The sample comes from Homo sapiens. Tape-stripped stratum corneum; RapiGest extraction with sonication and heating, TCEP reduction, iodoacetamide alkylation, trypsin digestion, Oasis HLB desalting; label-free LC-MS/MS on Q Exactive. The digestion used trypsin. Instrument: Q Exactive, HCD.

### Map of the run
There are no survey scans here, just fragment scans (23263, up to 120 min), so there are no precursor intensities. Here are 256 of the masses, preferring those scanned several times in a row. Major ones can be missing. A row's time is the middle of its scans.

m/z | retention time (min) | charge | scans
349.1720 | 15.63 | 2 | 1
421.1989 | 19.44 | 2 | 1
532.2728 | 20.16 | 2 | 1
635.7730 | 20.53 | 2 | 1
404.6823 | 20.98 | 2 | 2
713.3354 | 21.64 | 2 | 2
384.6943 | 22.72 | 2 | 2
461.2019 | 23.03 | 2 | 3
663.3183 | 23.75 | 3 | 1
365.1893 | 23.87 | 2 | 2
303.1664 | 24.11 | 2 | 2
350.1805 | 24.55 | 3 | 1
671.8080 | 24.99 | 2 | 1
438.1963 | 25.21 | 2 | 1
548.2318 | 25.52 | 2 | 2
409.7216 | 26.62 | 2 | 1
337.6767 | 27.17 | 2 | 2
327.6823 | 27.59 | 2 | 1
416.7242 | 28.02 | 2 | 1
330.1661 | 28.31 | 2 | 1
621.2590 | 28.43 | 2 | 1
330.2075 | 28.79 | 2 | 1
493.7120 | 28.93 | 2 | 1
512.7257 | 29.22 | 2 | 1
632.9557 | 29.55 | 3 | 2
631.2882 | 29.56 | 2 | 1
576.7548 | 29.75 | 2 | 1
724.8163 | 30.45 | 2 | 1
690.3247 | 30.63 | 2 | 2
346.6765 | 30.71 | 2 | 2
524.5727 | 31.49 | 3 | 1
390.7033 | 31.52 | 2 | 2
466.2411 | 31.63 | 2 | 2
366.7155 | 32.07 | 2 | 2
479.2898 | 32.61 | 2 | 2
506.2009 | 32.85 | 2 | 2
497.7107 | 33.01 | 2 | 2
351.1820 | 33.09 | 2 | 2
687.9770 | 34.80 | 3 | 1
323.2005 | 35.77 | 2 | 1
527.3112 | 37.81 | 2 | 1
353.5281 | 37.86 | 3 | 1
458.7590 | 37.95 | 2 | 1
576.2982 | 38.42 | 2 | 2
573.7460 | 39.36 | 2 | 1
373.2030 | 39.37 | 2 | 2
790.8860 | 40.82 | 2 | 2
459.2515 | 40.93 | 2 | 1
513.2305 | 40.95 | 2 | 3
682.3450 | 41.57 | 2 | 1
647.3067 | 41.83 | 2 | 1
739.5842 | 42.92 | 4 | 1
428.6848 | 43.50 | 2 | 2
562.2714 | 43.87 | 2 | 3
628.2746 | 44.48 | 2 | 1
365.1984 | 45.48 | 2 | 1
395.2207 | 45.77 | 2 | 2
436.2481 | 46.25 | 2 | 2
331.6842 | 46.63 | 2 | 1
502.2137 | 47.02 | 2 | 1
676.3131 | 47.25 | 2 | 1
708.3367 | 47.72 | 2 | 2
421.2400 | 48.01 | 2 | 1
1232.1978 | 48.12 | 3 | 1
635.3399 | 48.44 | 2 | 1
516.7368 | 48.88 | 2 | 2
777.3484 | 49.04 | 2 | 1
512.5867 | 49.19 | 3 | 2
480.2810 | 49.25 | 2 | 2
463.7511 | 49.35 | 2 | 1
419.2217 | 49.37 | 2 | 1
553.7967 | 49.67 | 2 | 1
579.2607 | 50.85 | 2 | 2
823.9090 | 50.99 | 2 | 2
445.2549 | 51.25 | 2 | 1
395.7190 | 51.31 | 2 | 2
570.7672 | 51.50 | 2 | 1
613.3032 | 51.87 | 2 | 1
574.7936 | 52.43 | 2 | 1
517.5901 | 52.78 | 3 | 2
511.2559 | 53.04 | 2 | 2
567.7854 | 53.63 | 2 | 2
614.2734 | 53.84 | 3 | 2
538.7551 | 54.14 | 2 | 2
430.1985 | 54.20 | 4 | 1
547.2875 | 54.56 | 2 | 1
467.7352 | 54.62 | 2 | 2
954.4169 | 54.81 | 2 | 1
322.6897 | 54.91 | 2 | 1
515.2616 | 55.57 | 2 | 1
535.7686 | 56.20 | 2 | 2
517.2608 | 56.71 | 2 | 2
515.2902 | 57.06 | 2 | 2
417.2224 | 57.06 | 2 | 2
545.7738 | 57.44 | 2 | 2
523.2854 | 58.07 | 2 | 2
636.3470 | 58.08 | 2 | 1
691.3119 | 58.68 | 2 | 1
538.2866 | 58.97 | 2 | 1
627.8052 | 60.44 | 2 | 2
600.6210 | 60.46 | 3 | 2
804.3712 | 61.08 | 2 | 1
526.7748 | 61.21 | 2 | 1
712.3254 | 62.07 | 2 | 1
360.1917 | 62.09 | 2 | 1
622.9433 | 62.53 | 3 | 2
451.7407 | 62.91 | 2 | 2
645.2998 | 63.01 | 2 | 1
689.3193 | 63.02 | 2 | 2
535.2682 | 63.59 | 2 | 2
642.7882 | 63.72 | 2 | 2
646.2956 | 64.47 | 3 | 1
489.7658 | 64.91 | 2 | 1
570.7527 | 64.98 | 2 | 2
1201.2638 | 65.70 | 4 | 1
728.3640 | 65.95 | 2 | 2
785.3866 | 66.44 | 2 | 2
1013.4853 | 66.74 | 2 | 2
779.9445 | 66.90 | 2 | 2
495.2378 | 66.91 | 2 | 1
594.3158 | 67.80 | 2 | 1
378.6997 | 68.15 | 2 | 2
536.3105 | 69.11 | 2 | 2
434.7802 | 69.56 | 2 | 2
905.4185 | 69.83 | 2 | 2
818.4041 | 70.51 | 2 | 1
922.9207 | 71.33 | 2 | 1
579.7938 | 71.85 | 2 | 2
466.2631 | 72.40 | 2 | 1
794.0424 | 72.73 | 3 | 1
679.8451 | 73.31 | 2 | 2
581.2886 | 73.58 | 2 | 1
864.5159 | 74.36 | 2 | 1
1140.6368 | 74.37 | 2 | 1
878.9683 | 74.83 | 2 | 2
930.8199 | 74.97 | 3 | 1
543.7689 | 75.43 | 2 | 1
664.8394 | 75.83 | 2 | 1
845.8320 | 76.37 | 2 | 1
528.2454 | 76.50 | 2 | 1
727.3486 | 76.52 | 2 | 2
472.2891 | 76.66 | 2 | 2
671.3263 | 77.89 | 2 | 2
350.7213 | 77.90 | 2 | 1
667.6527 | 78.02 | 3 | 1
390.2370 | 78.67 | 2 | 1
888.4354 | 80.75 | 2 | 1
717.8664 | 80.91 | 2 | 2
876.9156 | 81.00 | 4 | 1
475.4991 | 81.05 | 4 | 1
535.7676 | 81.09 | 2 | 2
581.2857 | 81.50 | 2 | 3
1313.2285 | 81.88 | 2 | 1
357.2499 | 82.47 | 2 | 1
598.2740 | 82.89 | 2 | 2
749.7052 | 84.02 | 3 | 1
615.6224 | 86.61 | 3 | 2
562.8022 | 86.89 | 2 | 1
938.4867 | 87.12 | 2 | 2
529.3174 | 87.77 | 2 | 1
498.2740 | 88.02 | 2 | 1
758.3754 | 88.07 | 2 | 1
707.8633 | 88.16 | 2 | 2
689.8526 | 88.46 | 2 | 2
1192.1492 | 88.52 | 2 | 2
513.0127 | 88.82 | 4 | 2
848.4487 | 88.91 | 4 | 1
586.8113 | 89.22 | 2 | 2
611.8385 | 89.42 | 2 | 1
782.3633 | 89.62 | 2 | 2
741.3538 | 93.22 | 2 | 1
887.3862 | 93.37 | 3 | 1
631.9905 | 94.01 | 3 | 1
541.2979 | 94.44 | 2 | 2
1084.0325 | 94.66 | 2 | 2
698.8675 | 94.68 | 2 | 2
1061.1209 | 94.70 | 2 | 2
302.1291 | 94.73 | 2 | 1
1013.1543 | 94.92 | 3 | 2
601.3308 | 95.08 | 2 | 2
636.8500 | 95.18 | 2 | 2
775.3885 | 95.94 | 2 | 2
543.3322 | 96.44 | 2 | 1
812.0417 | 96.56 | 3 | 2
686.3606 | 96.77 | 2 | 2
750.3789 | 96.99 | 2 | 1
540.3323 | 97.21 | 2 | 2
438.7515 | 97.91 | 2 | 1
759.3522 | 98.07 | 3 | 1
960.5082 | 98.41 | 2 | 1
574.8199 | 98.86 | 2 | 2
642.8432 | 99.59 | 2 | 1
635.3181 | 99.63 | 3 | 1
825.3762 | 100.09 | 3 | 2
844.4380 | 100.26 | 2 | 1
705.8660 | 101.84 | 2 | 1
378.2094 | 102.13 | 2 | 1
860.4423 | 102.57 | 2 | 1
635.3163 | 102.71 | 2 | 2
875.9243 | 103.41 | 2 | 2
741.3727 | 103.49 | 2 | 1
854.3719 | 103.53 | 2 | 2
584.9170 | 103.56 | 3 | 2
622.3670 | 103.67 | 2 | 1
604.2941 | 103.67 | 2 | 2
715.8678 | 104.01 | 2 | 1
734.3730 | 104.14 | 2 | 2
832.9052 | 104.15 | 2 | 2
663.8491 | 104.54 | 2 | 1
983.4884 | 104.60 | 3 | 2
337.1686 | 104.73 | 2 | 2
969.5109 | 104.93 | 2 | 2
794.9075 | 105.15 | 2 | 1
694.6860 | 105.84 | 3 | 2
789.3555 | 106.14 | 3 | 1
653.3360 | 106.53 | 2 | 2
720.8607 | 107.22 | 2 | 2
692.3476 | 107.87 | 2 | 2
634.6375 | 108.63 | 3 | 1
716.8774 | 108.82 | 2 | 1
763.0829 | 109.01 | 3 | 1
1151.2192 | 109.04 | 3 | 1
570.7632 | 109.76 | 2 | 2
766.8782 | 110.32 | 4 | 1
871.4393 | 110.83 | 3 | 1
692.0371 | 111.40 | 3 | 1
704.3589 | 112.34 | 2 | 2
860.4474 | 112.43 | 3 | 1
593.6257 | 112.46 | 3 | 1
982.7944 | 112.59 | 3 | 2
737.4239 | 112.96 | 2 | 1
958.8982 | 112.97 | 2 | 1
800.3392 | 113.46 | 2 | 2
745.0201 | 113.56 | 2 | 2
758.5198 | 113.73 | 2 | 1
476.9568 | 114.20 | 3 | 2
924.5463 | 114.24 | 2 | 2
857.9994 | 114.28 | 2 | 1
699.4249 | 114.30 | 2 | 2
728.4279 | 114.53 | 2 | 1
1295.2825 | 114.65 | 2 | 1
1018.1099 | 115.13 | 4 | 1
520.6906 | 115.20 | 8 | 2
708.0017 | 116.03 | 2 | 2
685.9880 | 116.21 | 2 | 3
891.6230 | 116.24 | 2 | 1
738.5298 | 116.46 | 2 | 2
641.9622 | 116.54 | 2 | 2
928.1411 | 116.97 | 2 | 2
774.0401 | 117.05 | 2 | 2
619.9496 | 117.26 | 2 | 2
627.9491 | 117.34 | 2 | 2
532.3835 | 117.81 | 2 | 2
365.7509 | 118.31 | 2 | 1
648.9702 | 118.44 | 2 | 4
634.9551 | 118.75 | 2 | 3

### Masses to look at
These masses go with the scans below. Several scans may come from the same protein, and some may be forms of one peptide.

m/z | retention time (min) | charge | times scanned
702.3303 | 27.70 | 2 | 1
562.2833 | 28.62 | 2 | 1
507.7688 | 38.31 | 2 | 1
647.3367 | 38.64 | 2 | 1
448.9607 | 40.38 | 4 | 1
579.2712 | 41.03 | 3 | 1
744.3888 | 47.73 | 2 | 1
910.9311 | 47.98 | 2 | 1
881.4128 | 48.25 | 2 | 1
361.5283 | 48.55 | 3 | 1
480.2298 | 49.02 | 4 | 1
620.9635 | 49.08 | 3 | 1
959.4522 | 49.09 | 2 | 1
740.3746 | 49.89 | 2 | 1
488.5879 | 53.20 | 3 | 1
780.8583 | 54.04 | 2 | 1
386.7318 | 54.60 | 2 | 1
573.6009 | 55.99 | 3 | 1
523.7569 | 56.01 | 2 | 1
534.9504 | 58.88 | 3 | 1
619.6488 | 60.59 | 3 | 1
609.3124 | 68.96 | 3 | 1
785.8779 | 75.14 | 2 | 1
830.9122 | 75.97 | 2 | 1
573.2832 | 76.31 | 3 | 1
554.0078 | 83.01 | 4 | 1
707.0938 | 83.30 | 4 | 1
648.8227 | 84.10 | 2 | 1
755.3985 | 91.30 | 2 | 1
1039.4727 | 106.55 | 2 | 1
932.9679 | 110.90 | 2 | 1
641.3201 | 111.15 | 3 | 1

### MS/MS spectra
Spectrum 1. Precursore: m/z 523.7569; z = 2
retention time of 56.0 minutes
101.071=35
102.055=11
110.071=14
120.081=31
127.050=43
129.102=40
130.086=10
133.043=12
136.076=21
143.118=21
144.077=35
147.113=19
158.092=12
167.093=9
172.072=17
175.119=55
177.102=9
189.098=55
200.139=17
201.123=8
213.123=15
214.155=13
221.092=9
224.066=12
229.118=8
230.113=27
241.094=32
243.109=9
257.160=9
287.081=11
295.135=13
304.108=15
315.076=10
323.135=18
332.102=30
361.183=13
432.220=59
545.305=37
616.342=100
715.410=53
Assignments: y1 175.119 | y3 361.183 | y4 432.220 | y5 545.305 | y6 616.342 | y7 715.410 | b1 172.072 | b2 332.102 | y1-17 158.092 | b2-17 315.076 | a1 144.077 | a2 304.108 | immonium C(cam) 133.043
Peptide: (cam)-NC(cam)VAIAADR - 90%
Protein: Proteasome subunit beta type-3 (PSMB3, P49720)

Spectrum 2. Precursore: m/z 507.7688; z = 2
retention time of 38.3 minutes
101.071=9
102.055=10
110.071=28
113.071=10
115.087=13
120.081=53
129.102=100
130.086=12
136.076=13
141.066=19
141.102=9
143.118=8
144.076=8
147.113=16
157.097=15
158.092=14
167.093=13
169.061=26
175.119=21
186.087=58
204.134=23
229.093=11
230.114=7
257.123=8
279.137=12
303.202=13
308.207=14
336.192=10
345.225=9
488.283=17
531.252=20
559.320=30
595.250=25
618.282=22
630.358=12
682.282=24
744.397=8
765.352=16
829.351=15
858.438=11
Assignments: y1 147.113 | y2 204.134 | y3 303.202 | y5 488.283 | y6 559.320 | y7 630.358 | y8 744.397 | y9 858.438 | b2 157.097 | y1-17 130.086 | a2 129.102 | int NAA 257.123 | immonium Q 101.071
Peptide: GVNNAAGQVGK - 99%
Protein: Suprabasin (SBSN, Q6UWP8)

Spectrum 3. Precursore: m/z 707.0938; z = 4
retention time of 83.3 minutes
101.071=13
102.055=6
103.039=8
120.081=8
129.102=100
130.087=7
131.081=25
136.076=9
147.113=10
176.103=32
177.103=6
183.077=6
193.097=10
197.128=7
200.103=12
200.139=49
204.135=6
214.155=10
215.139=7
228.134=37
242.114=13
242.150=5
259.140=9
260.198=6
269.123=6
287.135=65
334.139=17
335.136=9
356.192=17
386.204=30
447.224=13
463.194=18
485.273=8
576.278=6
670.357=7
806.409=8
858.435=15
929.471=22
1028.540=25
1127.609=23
Assignments: y1 147.113 | y2 204.135 | y6 670.357 | y14^2+ 806.409 | b2 228.134 | b3 356.192 | y1-17 130.087 | a1 129.102 | a2 200.139 | immonium Q 101.071 | immonium E 102.055
Peptide: (cam)-VAQLEAQC(cam)QEPC(cam)KDTVQIHDITGK - 35% / anything else - 65%
Protein: Fibrinogen gamma chain (FGG, P02679), if the peptide is right

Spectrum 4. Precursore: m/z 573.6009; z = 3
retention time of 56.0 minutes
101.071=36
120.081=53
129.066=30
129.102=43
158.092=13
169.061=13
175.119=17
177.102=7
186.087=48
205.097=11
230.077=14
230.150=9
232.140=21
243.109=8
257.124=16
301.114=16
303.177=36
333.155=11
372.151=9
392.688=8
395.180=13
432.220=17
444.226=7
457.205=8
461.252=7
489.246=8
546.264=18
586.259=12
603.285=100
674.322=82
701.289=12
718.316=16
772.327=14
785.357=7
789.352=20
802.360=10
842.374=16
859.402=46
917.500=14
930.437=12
Assignments: y1 175.119 | y2 232.140 | y3 303.177 | y4 432.220 | y5 546.264 | y6 603.285 | y7 674.322 | y9 859.402 | y10 930.437 | b2 205.097 | b3 333.155 | b5 489.246 | b7 718.316 | b8 789.352 | y1-17 158.092 | y8-17 785.357 | y8-18^2+ 392.688 | y10-17^2+ 457.205 | b6-18 586.259 | b7-17 701.289 | b8-17 772.327 | b9-18 842.374 | a2 177.102 | a5 461.252 | int AG 129.066 | int GQ 186.087 | int DN 230.077 | int GQG 243.109 | int NAA 257.124 | int DNA 301.114 | int DNAA 372.151 | immonium Q 101.071 | immonium F 120.081
Peptide: FGQGVDNAAGQAGNEAGR - 99%
Protein: Suprabasin (SBSN, Q6UWP8)

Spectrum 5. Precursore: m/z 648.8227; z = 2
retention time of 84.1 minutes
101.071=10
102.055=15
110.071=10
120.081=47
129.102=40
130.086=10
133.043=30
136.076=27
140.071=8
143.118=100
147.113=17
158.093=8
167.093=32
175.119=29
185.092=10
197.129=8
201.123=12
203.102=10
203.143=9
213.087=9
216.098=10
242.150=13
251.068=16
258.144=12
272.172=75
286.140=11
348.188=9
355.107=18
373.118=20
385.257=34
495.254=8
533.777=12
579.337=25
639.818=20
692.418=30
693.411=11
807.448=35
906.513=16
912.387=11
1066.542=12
Assignments: y1 175.119 | y2 272.172 | y3 385.257 | y4 579.337 | y5 692.418 | y6 807.448 | y7 906.513 | y8 1066.542 | y8^2+ 533.777 | b7 912.387 | y1-17 158.093 | b2-18 213.087 | b3-18 373.118 | a1 102.055 | a2 203.102 | precursor-18^2+ 639.818 | immonium H 110.071 | immonium C(cam) 133.043
Peptide: ETC(cam)VDLH(cam)LPR - 90%
Protein: Serpin B4 (SERPINB4, P48594)

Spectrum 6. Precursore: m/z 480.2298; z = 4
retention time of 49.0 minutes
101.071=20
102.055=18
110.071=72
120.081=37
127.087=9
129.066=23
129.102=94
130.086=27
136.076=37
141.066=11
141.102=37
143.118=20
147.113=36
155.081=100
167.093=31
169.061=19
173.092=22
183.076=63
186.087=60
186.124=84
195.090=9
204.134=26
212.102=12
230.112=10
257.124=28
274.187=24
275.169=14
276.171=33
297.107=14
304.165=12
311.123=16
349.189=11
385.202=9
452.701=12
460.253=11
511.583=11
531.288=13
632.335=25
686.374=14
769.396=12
Assignments: y1 147.113 | y2 204.134 | y3 275.169 | y5 460.253 | y6 531.288 | y7 632.335 | y8 769.396 | y8^2+ 385.202 | y1-18 129.102 | y1-17 130.086 | y2-18 186.124 | a2 230.112 | int AGQ 257.124 | immonium Q 101.071 | immonium E 102.055 | immonium H 110.071 | immonium F 120.081
Peptide: (cam)-EAGQFGHDIHHTAGQAGK - 20% / EAGQFGHDIH(cam)HTAGQAGK - 10% / EAGQFGH(cam)DIHHTAGQAGK - 5% / anything else - 65%
The fragments leave the site open.
Protein: Suprabasin (SBSN, Q6UWP8), if the peptide is right

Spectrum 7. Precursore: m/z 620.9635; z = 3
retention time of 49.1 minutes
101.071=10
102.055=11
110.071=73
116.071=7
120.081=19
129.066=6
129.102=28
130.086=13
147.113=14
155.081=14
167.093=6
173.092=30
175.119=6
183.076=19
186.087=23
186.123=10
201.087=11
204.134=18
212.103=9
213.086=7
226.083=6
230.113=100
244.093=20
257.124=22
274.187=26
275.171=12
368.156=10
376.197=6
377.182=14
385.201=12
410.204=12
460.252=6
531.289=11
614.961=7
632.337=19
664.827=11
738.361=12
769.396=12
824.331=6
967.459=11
Assignments: y1 147.113 | y2 204.134 | y3 275.171 | y5 460.252 | y6 531.289 | y7 632.337 | y8 769.396 | y8^2+ 385.201 | y13^2+ 664.827 | y14^2+ 738.361 | b2 201.087 | y1-18 129.102 | y1-17 130.086 | y2-18 186.123 | y8-18^2+ 376.197 | b2-18 183.076 | b4-18 368.156 | b8-18 824.331 | a1 102.055 | a2 173.092 | a3 230.113 | precursor-18^3+ 614.961 | int AG 129.066 | int GQ 186.087 | int AGQ 257.124 | immonium Q 101.071 | immonium H 110.071 | immonium F 120.081
Peptide: EAGQFGHDIHHTAGQAGK - 99%
Protein: Suprabasin (SBSN, Q6UWP8)

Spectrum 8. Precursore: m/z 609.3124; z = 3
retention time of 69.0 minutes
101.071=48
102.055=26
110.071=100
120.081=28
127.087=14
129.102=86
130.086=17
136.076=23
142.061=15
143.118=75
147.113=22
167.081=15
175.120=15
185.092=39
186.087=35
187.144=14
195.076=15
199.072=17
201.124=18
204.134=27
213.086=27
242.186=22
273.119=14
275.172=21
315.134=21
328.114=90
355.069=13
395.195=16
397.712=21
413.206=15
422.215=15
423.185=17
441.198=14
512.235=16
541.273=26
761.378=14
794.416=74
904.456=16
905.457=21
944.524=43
Assignments: y1 147.113 | y2 204.134 | y3 275.172 | y5 541.273 | y8 794.416 | y8^2+ 397.712 | b2 213.086 | b3 328.114 | b4 441.198 | b5 512.235 | b9 904.456 | y1-18 129.102 | y1-17 130.086 | b2-18 195.076 | b4-18 423.185 | a2 185.092 | a4 413.206 | int HGVQ 422.215 | immonium Q 101.071 | immonium E 102.055 | immonium H 110.071
Peptide: (+26)-EGDIAVHGVQPGVHEAGK - 90%
Protein: Suprabasin (SBSN, Q6UWP8)

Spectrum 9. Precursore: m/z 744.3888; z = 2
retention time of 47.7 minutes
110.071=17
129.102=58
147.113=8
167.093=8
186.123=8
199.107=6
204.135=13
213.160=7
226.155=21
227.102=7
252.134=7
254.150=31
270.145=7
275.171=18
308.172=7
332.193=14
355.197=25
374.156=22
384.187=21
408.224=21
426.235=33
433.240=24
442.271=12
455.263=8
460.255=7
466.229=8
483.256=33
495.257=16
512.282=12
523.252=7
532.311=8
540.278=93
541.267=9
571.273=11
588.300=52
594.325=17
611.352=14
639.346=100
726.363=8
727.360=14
Assignments: y1 147.113 | y2 204.135 | y3 275.171 | y5 460.255 | b3 308.172 | y1-18 129.102 | y2-18 186.123 | immonium H 110.071
Peptide: VAHEINH(cam)GIGQAGK - 20% / VAHE(cam)INHGIGQAGK - 10% / anything else - 70%
The fragments leave the site open.
Protein: Suprabasin (SBSN, Q6UWP8), if the peptide is right

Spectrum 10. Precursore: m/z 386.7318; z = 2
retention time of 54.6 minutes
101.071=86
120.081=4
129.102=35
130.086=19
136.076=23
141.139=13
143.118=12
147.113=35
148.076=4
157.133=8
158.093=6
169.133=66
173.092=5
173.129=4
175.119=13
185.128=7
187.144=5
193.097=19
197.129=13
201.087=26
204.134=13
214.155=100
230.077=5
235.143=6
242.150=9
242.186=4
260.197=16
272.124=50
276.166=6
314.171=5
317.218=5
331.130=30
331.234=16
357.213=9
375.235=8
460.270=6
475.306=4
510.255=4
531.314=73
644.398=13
Assignments: y1 147.113 | y2 260.197 | y3 331.234 | y5 531.314 | y6 644.398 | b2 242.150 | y1-18 129.102 | y1-17 130.086 | y2-18 242.186 | a1 101.071 | a2 214.155 | int IA-28 157.133 | int AE-28 173.092 | int IA 185.128 | int AE 201.087 | int AEA 272.124 | int IAE 314.171
Peptide: (cam)-AIAEAIK - 85% / anything else - 15%
Protein: Protein FAM25A (FAM25A, B3EWG3) (or a close relative)

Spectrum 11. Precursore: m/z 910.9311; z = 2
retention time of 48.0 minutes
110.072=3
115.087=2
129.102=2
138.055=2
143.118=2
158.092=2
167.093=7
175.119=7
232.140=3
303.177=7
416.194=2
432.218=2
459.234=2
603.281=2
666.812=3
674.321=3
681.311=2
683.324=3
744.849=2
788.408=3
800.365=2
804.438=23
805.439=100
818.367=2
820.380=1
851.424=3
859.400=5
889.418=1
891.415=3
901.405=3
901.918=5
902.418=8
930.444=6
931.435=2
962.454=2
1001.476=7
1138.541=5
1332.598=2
Assignments: y1 175.119 | y2 232.140 | y3 303.177 | y4 432.218 | y6 603.281 | y7 674.321 | y9 859.400 | y10 930.444 | y11 1001.476 | y12 1138.541 | y13 1332.598 | y13^2+ 666.812 | y15^2+ 744.849 | b6 683.324 | b7 820.380 | b8 891.415 | b9 962.454 | y1-17 158.092 | y16-17^2+ 800.365 | precursor-18^2+ 901.918 | precursor-17^2+ 902.418 | immonium H 110.072
Peptide: FGQGVH(cam)HAAGQAGNEAGR - 85% / anything else - 15%
Protein: Suprabasin (SBSN, Q6UWP8)

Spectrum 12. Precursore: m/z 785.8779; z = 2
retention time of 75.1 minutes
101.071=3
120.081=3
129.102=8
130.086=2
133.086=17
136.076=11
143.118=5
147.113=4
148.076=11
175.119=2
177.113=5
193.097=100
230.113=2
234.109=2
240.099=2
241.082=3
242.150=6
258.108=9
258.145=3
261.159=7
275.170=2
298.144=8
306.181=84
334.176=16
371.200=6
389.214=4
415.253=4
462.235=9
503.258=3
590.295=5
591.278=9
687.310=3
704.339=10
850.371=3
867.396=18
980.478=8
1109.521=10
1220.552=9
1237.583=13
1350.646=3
Assignments: y1 147.113 | y2 275.170 | y3 389.214 | y4 503.258 | y5 590.295 | y6 704.339 | y7 867.396 | y8 980.478 | y9 1109.521 | y10 1237.583 | b2 334.176 | b3 462.235 | b4 591.278 | y1-18 129.102 | y1-17 130.086 | y2-17 258.145 | y6-17 687.310 | y7-17 850.371 | y10-17 1220.552 | a1 193.097 | a2 306.181 | int QE-28 230.113 | int QE-18 240.099 | int LQ 242.150 | int QE 258.108 | immonium Q 101.071 | immonium Y 136.076
Peptide: (cam)-YLQEIYNSNNQK - 70% / anything else - 30%
Protein: Fibrinogen gamma chain (FGG, P02679), if the peptide is right

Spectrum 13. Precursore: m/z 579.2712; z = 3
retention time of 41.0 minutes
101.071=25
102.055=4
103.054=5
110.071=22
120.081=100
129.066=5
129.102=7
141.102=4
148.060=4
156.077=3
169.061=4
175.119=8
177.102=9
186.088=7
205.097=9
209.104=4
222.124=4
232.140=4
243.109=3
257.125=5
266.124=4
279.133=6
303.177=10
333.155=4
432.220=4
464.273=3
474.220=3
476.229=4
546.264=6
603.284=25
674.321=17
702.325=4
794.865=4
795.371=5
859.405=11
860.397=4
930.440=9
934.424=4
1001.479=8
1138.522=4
Assignments: y1 175.119 | y2 232.140 | y3 303.177 | y4 432.220 | y5 546.264 | y6 603.284 | y7 674.321 | y9 859.405 | y10 930.440 | y11 1001.479 | y12 1138.522 | y15^2+ 702.325 | y17^2+ 794.865 | b2 205.097 | b3 333.155 | b10 934.424 | a2 177.102 | int GA 129.066 | int GQ 186.088 | int AH 209.104 | int GQG 243.109 | int QGA 257.125 | int GAH 266.124 | immonium Q 101.071 | immonium E 102.055 | immonium H 110.071 | immonium F 120.081 | y17^2+ isotope 795.371
Peptide: FGQGAHHAAGQAGNEAGR - 99%
Protein: Suprabasin (SBSN, Q6UWP8)

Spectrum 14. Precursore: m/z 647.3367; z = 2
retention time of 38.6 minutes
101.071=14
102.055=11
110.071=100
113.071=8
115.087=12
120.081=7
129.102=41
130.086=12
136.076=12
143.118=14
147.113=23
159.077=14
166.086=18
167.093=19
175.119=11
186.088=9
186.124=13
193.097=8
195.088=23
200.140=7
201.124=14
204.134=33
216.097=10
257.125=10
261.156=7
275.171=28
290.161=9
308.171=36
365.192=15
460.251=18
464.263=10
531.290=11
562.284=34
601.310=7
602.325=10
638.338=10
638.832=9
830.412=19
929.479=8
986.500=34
Assignments: y1 147.113 | y2 204.134 | y3 275.171 | y5 460.251 | y6 531.290 | y7 602.325 | y9 830.412 | y10 929.479 | y11 986.500 | y12^2+ 562.284 | b3 308.171 | b4 365.192 | b5 464.263 | y1-18 129.102 | y1-17 130.086 | y2-18 186.124 | b3-18 290.161 | a2 143.118 | int GH-28 167.093 | int NA 186.088 | int GH 195.088 | int NAA 257.125 | immonium Q 101.071 | immonium H 110.071
Peptide: LGHGVNNAAGQAGK - 99%
Protein: a variant or close relative of Suprabasin (SBSN, Q6UWP8)

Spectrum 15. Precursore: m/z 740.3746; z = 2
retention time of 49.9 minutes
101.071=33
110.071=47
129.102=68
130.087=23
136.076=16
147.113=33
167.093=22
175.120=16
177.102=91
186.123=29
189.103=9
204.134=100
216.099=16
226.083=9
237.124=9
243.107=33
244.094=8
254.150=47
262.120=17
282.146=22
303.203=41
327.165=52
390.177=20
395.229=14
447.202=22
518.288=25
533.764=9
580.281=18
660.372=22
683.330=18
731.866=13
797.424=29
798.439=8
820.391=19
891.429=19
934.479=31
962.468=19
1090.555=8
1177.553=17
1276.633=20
Assignments: y1 147.113 | y2 204.134 | y3 303.203 | y5 518.288 | y7 660.372 | y8 797.424 | y9 934.479 | y11 1090.555 | b2 262.120 | b3 390.177 | b4 447.202 | b6 683.330 | b7 820.391 | b8 891.429 | b9 962.468 | b11 1177.553 | b12 1276.633 | y1-18 129.102 | y1-17 130.087 | y2-18 186.123 | b11-18^2+ 580.281 | a1 177.102 | precursor-17^2+ 731.866 | int SQ 216.099 | int GQG 243.107 | immonium Q 101.071 | immonium H 110.071
Peptide: (cam)-FGQGVHHAASQVGK - 75% / anything else - 25%
Protein: Suprabasin (SBSN, Q6UWP8), if the peptide is right

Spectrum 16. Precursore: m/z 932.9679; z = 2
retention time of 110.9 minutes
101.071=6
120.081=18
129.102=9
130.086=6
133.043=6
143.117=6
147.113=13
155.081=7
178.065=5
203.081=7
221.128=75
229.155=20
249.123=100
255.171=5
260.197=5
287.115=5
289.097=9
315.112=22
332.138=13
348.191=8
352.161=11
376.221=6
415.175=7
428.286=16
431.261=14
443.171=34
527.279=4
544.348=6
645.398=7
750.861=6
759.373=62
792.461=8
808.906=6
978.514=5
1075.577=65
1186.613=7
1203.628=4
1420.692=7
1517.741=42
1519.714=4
Assignments: y1 147.113 | y2 260.197 | y4 431.261 | y5 544.348 | y6 645.398 | y7 792.461 | y10 1075.577 | y11 1203.628 | y13 1420.692 | y14 1517.741 | y14^2+ 759.373 | y15^2+ 808.906 | b2 249.123 | b3 348.191 | y1-18 129.102 | y1-17 130.086 | y11-17 1186.613 | y14-17^2+ 750.861 | a2 221.128 | int PG 155.081 | int C(cam)Q 289.097 | int PGC(cam) 315.112 | int PGC(cam)Q 443.171 | immonium Q 101.071 | immonium F 120.081 | immonium C(cam) 133.043
Peptide: TFVPGC(cam)QPGEFTLGNIK - 99%
Protein: Neutrophil gelatinase-associated lipocalin (LCN2, P80188)

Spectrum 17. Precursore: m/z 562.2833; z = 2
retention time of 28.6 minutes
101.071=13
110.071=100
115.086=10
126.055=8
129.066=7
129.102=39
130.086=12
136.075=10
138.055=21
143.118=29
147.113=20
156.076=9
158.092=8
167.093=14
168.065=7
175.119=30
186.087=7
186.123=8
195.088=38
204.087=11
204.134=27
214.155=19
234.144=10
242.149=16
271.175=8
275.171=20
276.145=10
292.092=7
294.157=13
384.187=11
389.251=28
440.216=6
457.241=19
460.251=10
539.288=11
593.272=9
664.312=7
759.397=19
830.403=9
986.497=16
Compared with scan 14, this peptide measures about 170.11 Da lighter. The peaks in common include that scan's y1, y2, y3, y5, y9 and y11. Moved by the same mass: scan 14's b4 to 195.088 (b2 here), b5 to 294.157 (b3 here).
Assignments: y1 147.113 | y2 204.134 | y3 275.171 | y5 460.251 | y9 830.403 | y11 986.497 | b2 195.088 | b3 294.157 | b6 593.272 | b7 664.312 | y1-18 129.102 | y1-17 130.086 | y2-18 186.123 | b3-18 276.145 | a2 167.093 | int AG 129.066 | int NA-28 158.092 | int NA 186.087 | immonium Q 101.071 | immonium H 110.071
Peptide: HGVNNAAGQAGK - 99%
Protein: a variant or close relative of Suprabasin (SBSN, Q6UWP8)

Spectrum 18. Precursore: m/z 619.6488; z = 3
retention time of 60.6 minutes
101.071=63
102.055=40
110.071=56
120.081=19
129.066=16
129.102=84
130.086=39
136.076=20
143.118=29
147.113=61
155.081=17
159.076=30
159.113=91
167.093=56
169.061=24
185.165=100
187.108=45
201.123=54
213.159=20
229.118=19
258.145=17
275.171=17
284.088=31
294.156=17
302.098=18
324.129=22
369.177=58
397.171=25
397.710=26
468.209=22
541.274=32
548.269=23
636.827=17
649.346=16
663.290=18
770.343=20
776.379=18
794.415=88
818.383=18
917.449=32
Assignments: y1 147.113 | y3 275.171 | y5 541.274 | y8 794.415 | y8^2+ 397.710 | y12^2+ 636.827 | b3 302.098 | y1-18 129.102 | y1-17 130.086 | y2-17 187.108 | y3-17 258.145 | b2-18 169.061 | b3-18 284.088 | b4-18 397.171 | b5-18 468.209 | b8-18 818.383 | b9-18 917.449 | a1 102.055 | a2 159.076 | int AG 129.066 | int PG 155.081 | int DI-28 201.123 | int DI 229.118 | int VH(cam) 294.156 | immonium Q 101.071 | immonium H 110.071
Peptide: EGDIAVH(cam)GVQPGVHEAGK - 40% / anything else - 60%
Protein: Suprabasin (SBSN, Q6UWP8), if the peptide is right

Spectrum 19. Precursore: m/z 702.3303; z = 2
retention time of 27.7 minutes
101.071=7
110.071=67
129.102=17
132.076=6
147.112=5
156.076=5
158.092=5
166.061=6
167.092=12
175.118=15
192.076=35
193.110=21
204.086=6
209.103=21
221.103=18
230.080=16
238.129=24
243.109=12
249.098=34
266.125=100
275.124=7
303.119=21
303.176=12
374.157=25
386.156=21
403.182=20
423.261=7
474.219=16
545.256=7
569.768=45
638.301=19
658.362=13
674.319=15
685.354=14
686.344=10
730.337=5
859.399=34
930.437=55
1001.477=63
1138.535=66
Compared with scan 13, the neutral mass is about 332.15 Da lighter. Recurring here: that scan's y1, y3, y7, y9, y10, y11 and y12.
Assignments: y1 175.118 | y3 303.176 | y7 674.319 | y9 859.399 | y10 930.437 | y11 1001.477 | y12 1138.535 | y12^2+ 569.768 | y13^2+ 638.301 | b3 266.125 | b4 403.182 | b5 474.219 | b6 545.256 | b8 730.337 | y1-17 158.092 | a2 101.071 | a3 238.129 | int AH 209.103 | int AGN 243.109 | int HH 275.124 | immonium H 110.071
Peptide: GAHHAAGQAGNEAGR - 99%
Protein: Suprabasin (SBSN, Q6UWP8)

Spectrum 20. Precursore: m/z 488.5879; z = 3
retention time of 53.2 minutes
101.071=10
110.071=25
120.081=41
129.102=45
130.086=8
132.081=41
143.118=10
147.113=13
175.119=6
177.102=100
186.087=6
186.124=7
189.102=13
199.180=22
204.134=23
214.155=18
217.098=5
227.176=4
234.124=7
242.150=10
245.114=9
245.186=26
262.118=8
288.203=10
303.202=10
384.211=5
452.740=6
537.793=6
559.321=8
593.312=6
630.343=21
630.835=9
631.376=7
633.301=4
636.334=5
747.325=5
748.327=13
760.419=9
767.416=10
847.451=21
Assignments: y1 147.113 | y2 204.134 | y3 303.202 | y6 559.321 | y8 767.416 | y8^2+ 384.211 | y9^2+ 452.740 | y11^2+ 537.793 | b2 262.118 | y1-18 129.102 | y1-17 130.086 | y2-18 186.124 | y12-17^2+ 593.312 | a1 177.102 | a2 234.124 | int GQ 186.087 | immonium Q 101.071 | immonium H 110.071 | immonium F 120.081
Peptide: (cam)-FGQGIHHAAGQVGK - 70% / anything else - 30%
Protein: Suprabasin (SBSN, Q6UWP8), if the peptide is right

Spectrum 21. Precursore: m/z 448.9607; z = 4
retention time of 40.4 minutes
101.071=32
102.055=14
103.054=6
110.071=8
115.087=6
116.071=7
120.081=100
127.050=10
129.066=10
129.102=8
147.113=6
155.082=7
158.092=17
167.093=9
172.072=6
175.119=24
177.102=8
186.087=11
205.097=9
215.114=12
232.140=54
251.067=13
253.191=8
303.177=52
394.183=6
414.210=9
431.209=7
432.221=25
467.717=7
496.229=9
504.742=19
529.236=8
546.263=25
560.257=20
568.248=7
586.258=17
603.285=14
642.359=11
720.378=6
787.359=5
Compared with scan 13, this peptide measures about 57.02 Da heavier. The peaks in common include that scan's y1, y2, y3, y4, y5 and y6.
Assignments: y1 175.119 | y2 232.140 | y3 303.177 | y4 432.221 | y5 546.263 | y6 603.285 | b1 205.097 | b9^2+ 467.717 | b10^2+ 496.229 | b11^2+ 560.257 | y1-17 158.092 | y2-17 215.114 | y4-18 414.210 | y5-17 529.236 | y6-17 586.258 | a1 177.102 | int GA 129.066 | int GN 172.072 | int GQ 186.087 | int QGAH 394.183 | immonium Q 101.071 | immonium E 102.055 | immonium H 110.071 | immonium F 120.081
Peptide: (cam)-FGQGAHHAAGQAGNEAGR - 65% / anything else - 35%
Protein: Suprabasin (SBSN, Q6UWP8), if the peptide is right

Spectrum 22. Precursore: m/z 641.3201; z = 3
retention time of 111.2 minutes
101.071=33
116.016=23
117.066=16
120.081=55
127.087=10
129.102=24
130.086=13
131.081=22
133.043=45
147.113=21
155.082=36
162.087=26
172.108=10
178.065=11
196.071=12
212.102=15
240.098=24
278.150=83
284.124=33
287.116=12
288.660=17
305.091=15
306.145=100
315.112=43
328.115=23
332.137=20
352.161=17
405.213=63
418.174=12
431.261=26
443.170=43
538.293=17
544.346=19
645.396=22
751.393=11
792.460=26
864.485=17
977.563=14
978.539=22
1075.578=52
Against scan 16, the neutral mass is about 57.02 Da heavier. Recurring here: scan 16's y1, y4, y5, y6, y7 and y10. Shifted by that mass: scan 16's b2 to 306.145, b3 to 405.213.
Assignments: y1 147.113 | y4 431.261 | y5 544.346 | y6 645.396 | y7 792.460 | y10 1075.578 | y10^2+ 538.293 | b2 306.145 | b3 405.213 | y1-18 129.102 | y1-17 130.086 | a1 131.081 | a2 278.150 | int PG-28 127.087 | int PG 155.082 | int PGE 284.124 | int PGC(cam) 315.112 | int PGC(cam)Q 443.170 | immonium Q 101.071 | immonium F 120.081 | immonium C(cam) 133.043
Peptide: (cam)-TFVPGC(cam)QPGEFTLGNIK - 70% / anything else - 30%
Protein: Neutrophil gelatinase-associated lipocalin (LCN2, P80188), if the peptide is right

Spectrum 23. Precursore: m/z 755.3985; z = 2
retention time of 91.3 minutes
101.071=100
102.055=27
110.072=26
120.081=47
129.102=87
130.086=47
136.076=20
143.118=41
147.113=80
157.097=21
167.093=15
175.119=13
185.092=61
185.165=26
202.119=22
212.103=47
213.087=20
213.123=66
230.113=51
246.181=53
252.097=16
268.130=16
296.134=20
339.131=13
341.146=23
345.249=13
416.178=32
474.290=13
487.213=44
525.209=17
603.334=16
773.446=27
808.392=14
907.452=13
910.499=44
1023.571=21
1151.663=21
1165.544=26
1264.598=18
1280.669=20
Assignments: y1 147.113 | y2 246.181 | y3 345.249 | y4 474.290 | y5 603.334 | y7 773.446 | y8 910.499 | y9 1023.571 | y12 1280.669 | b2 230.113 | b4 416.178 | b5 487.213 | b8 808.392 | b9 907.452 | b11 1165.544 | b12 1264.598 | y1-18 129.102 | y1-17 130.086 | b2-18 212.103 | b3-18 341.146 | a1 101.071 | a2 202.119 | immonium E 102.055 | immonium H 110.072
Peptide: (cam)-ATEGAIHAVEEVVK - 70% / anything else - 30%
Protein: Protein FAM25A (FAM25A, B3EWG3), if the peptide is right

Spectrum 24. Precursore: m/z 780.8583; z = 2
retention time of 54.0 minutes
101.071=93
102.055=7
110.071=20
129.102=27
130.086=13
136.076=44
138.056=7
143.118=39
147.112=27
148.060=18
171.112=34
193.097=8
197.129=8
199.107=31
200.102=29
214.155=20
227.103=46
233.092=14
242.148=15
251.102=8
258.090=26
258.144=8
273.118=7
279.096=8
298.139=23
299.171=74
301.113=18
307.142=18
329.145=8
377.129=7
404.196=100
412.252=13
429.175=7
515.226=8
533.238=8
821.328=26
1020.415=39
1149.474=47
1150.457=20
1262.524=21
Assignments: y1 147.112 | y2 307.142 | y3 404.196 | y4 533.238 | y6 821.328 | y8 1020.415 | y9 1149.474 | b2 171.112 | b3 299.171 | b4 412.252 | y1-18 129.102 | y1-17 130.086 | y4-18 515.226 | a2 143.118 | int EP-28 199.107 | int AQ 200.102 | int QL-28 214.155 | int EP 227.103 | int QL 242.148 | int PC(cam) 258.090 | int EAQ 329.145 | immonium Q 101.071 | immonium E 102.055
Peptide: VAQLEAQC(cam)QEPC(cam)K - 99%
Protein: Fibrinogen gamma chain (FGG, P02679)

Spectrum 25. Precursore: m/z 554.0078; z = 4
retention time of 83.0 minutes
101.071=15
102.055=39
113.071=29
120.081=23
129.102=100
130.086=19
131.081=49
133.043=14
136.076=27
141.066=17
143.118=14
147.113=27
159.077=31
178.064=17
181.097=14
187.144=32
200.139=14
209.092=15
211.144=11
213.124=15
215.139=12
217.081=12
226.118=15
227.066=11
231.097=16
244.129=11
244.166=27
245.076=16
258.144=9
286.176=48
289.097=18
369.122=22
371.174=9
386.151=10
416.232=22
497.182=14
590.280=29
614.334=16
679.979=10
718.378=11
Assignments: y1 147.113 | y5 590.280 | y6 718.378 | y7^2+ 416.232 | b2 159.077 | y1-18 129.102 | y1-17 130.086 | y2-18 258.144 | b2-18 141.066 | a2 131.081 | immonium Q 101.071 | immonium E 102.055 | immonium Y 136.076
Peptide: GTEDELDKYSEDLKDAQEK - 90%
Protein: Isoform 2 of Tropomyosin alpha-4 chain (TPM4, P67936-2)

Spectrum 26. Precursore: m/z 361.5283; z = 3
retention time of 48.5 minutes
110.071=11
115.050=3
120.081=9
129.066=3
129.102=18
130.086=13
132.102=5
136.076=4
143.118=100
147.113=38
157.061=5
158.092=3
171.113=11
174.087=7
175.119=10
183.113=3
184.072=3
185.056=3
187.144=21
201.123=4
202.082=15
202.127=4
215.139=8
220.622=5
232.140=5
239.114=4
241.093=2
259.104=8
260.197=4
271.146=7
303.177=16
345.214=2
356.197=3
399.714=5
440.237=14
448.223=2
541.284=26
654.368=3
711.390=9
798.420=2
Assignments: y1 175.119 | y2 232.140 | y3 303.177 | y4 440.237 | y4^2+ 220.622 | y5 541.284 | y5^2+ 271.146 | y6 654.368 | y7 711.390 | y7^2+ 356.197 | y8 798.420 | y8^2+ 399.714 | b2 171.113 | y1-17 158.092 | y9-17^2+ 448.223 | a2 143.118 | int AG 129.066 | int NS-28 174.087 | int NS-18 184.072 | int IT-28 187.144 | int NS 202.082 | int IT 215.139 | int TH 239.114 | int NSG-18 241.093 | int NSG 259.104 | immonium H 110.071
Peptide: GINSGITHAGR - 99%
Protein: Suprabasin (SBSN, Q6UWP8)

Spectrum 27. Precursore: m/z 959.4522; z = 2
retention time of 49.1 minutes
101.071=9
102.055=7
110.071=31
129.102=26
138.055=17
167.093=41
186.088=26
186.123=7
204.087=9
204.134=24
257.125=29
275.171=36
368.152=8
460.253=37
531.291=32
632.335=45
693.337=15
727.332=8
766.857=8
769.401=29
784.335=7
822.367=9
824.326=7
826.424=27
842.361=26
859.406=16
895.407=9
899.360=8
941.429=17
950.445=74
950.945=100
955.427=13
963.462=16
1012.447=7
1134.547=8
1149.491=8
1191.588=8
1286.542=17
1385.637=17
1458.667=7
Assignments: y2 204.134 | y3 275.171 | y5 460.253 | y6 531.291 | y7 632.335 | y8 769.401 | y9 963.462 | y11 1191.588 | y13^2+ 693.337 | y14^2+ 766.857 | y16^2+ 859.406 | b9 955.427 | b10 1149.491 | b11 1286.542 | b13 1458.667 | b15^2+ 822.367 | y1-18 129.102 | y2-18 186.123 | b4-18 368.152 | b8-18 824.326 | a1 102.055 | precursor-18^2+ 950.445 | precursor-17^2+ 950.945 | int GQ 186.088 | int AGQ 257.125 | immonium Q 101.071 | immonium H 110.071
Peptide: EAGQFGHDIH(cam)HTAGQAGK - 45% / EAGQFGH(cam)DIHHTAGQAGK - 15% / EAGQFGHDIHH(cam)TAGQAGK - 10% / anything else - 30%
The fragments leave the site open.
Protein: Suprabasin (SBSN, Q6UWP8), if the peptide is right

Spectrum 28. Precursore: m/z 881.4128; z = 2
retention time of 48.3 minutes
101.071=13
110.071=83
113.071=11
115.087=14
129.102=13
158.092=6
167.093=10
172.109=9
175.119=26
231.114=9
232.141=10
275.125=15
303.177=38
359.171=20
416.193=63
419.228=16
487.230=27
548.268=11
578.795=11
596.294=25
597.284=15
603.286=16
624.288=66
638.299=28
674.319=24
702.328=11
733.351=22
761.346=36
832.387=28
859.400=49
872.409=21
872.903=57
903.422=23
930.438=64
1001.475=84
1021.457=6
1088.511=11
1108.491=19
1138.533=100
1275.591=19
Against scan 13, this peptide measures about 26.02 Da heavier. Recurring here: scan 13's y3, y6, y7, y9, y10, y11, y12 and y15^2+. Moved by the same mass: that scan's b2 to 231.114, b3 to 359.171.
Assignments: y1 175.119 | y2 232.141 | y3 303.177 | y6 603.286 | y7 674.319 | y9 859.400 | y10 930.438 | y11 1001.475 | y12 1138.533 | y13 1275.591 | y13^2+ 638.299 | y15^2+ 702.328 | b2 231.114 | b3 359.171 | b4 416.193 | b5 487.230 | b6 624.288 | b7 761.346 | b8 832.387 | b9 903.422 | b11 1088.511 | y1-17 158.092 | a6 596.294 | a7 733.351 | precursor-18^2+ 872.409 | precursor-17^2+ 872.903 | int HH 275.125 | immonium Q 101.071 | immonium H 110.071
Peptide: (+26)-FGQGAHHAAGQAGNEAGR - 90%
Protein: Suprabasin (SBSN, Q6UWP8)

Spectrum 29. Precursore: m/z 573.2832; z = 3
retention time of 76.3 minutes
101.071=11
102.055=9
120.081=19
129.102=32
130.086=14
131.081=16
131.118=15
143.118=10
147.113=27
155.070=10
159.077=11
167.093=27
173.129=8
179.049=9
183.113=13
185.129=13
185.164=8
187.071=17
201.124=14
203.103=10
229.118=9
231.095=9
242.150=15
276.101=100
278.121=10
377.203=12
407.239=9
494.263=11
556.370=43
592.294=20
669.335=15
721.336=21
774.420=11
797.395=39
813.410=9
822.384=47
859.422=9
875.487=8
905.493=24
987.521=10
Assignments: y1 147.113 | y3 377.203 | y5 592.294 | y6 721.336 | y7 822.384 | b3 407.239 | b5 669.335 | b6 797.395 | y1-17 130.086 | a1 129.102 | precursor^2+ 859.422 | immonium Q 101.071 | immonium E 102.055 | immonium F 120.081
Peptide: (cam)-VLHFDQVTENTTEK - 55% / VLH(cam)FDQVTENTTEK - 20% / anything else - 25%
The fragments leave the site open.
Protein: Serpin B4 (SERPINB4, P48594), if the peptide is right

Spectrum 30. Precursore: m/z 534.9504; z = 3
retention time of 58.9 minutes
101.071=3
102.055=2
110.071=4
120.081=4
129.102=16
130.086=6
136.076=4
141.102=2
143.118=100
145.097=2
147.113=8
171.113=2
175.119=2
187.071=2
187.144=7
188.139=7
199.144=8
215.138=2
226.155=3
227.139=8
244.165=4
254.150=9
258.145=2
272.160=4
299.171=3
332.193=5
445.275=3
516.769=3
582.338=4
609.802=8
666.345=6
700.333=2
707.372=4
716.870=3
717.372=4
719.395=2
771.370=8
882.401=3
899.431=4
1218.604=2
Assignments: y1 147.113 | y4 332.193 | y5 445.275 | y6 582.338 | y7 719.395 | y10^2+ 516.769 | y12 1218.604 | y12^2+ 609.802 | y13^2+ 666.345 | y14^2+ 716.870 | b1 171.113 | b2 272.160 | y1-18 129.102 | y1-17 130.086 | y3-17 258.145 | b2-18 254.150 | a1 143.118 | a2 244.165 | int GE 187.071 | int TI-28 187.144 | int TI 215.138 | int LGGA 299.171 | immonium Q 101.071 | immonium E 102.055 | immonium H 110.071 | y14^2+ isotope 717.372
Peptide: (cam)-LTIGEGQQHHLGGAK - 90%
Protein: Fibrinogen gamma chain (FGG, P02679)

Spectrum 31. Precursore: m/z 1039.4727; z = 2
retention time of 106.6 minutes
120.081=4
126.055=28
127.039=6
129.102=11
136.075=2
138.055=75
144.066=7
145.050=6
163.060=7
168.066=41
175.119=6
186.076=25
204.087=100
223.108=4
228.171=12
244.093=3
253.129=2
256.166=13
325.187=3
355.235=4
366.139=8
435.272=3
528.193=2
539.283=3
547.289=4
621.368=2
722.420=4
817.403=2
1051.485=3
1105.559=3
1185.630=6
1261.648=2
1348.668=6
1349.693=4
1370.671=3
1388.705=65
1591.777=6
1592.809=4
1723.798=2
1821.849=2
Assignments: y1 175.119 | y3 435.272 | y5 621.368 | y6 722.420 | a2 223.108 | oxonium HexNAc fragment 138.055 | oxonium HexNAc fragment 144.066 | oxonium HexNAc-2H2O 168.066 | oxonium HexNAc-H2O 186.076 | oxonium HexNAc 204.087 | oxonium HexHexNAc 366.139 | oxonium Hex2HexNAc 528.193 | Y0 1185.630 | Y1 1388.705 | Y2 1591.777 | immonium F 120.081 | immonium Y 136.075
Peptide: SYN(HexNAc2Hex3)VTSVLFR - 90%
Protein: Neutrophil gelatinase-associated lipocalin (LCN2, P80188)

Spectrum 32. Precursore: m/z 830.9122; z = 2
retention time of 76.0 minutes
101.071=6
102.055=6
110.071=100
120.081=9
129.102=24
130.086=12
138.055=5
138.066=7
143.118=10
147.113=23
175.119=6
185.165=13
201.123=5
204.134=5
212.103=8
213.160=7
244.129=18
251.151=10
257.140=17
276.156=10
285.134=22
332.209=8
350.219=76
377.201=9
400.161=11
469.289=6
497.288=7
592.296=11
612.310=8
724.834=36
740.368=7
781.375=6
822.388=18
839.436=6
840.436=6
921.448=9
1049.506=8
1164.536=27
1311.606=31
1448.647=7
Assignments: y1 147.113 | y2 276.156 | y3 377.201 | y5 592.296 | y7 822.388 | y8 921.448 | y9 1049.506 | y10 1164.536 | y11 1311.606 | y12 1448.647 | y12^2+ 724.834 | y13^2+ 781.375 | b2 213.160 | b3 350.219 | b4 497.288 | b5 612.310 | b6 740.368 | b7 839.436 | y1-18 129.102 | y1-17 130.086 | b3-18 332.209 | a2 185.165 | a4 469.289 | int VT 201.123 | int LH 251.151 | int HF-28 257.140 | int HF 285.134 | int HFD 400.161 | immonium Q 101.071 | immonium E 102.055 | immonium H 110.071 | immonium F 120.081 | b7 isotope 840.436
Peptide: VLHFDQVTENTTEK - 99%
Protein: Serpin B4 (SERPINB4, P48594)

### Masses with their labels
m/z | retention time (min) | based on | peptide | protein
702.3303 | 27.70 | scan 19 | GAHHAAGQAGNEAGR | SBSN
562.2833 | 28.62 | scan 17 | HGVNNAAGQAGK | a variant or close relative of SBSN
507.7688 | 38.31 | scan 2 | GVNNAAGQVGK | SBSN
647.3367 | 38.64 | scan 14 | LGHGVNNAAGQAGK | a variant or close relative of SBSN
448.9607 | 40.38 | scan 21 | (cam)-FGQGAHHAAGQAGNEAGR (uncertain) | SBSN, if the peptide is right
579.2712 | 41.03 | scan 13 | FGQGAHHAAGQAGNEAGR | SBSN
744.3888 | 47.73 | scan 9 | VAHEINH(cam)GIGQAGK (only a guess) | SBSN, if the peptide is right
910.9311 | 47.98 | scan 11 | FGQGVH(cam)HAAGQAGNEAGR | SBSN
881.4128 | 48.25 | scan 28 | (+26)-FGQGAHHAAGQAGNEAGR | SBSN
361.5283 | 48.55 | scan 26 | GINSGITHAGR | SBSN
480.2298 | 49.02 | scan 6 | (cam)-EAGQFGHDIHHTAGQAGK (only a guess) | SBSN, if the peptide is right
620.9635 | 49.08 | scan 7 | EAGQFGHDIHHTAGQAGK | SBSN
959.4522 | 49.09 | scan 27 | EAGQFGHDIH(cam)HTAGQAGK (only a guess) | SBSN, if the peptide is right
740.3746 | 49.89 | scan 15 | (cam)-FGQGVHHAASQVGK (uncertain) | SBSN, if the peptide is right
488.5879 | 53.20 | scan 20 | (cam)-FGQGIHHAAGQVGK (uncertain) | SBSN, if the peptide is right
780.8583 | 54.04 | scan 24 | VAQLEAQC(cam)QEPC(cam)K | FGG
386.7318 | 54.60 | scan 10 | (cam)-AIAEAIK | FAM25A (or a close relative)
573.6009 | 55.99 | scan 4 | FGQGVDNAAGQAGNEAGR | SBSN
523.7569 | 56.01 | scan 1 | (cam)-NC(cam)VAIAADR | PSMB3
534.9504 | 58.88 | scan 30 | (cam)-LTIGEGQQHHLGGAK | FGG
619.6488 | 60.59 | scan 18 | EGDIAVH(cam)GVQPGVHEAGK (only a guess) | SBSN, if the peptide is right
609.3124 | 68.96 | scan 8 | (+26)-EGDIAVHGVQPGVHEAGK | SBSN
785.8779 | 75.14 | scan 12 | (cam)-YLQEIYNSNNQK (uncertain) | FGG, if the peptide is right
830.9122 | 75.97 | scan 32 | VLHFDQVTENTTEK | SERPINB4
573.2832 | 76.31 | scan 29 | (cam)-VLHFDQVTENTTEK (uncertain) | SERPINB4, if the peptide is right
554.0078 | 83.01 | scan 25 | GTEDELDKYSEDLKDAQEK | TPM4
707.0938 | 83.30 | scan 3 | (cam)-VAQLEAQC(cam)QEPC(cam)KDTVQIHDITGK (only a guess) | FGG, if the peptide is right
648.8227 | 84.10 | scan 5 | ETC(cam)VDLH(cam)LPR | SERPINB4
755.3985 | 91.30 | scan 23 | (cam)-ATEGAIHAVEEVVK (uncertain) | FAM25A, if the peptide is right
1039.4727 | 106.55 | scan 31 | SYN(HexNAc2Hex3)VTSVLFR | LCN2
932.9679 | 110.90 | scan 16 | TFVPGC(cam)QPGEFTLGNIK | LCN2
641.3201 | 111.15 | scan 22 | (cam)-TFVPGC(cam)QPGEFTLGNIK (uncertain) | LCN2, if the peptide is right

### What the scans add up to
- Scans 2, 4, 7, 8, 11, 13, 14, 17, 19, 26 and 28: 10 peptides of Suprabasin (SBSN, Q6UWP8) or of its close relatives. Scans 6, 9, 15, 18, 20, 21 and 27 may belong here too.
- Scans 5 and 32: 2 peptides of Serpin B4 (SERPINB4, P48594). These scans cover residues 56-69 and 277-286 of its 390 residues. Scan 29 may belong here too.
- Scans 16 and 31: 2 peptides of Neutrophil gelatinase-associated lipocalin (LCN2, P80188). These scans cover residues 83-92 and 102-118 of its 198 residues. Scan 22 may belong here too.
- Scans 24 and 30: 2 peptides of Fibrinogen gamma chain (FGG, P02679). These scans cover residues 154-166 and 418-432 of its 453 residues. Scans 3 and 12 may belong here too.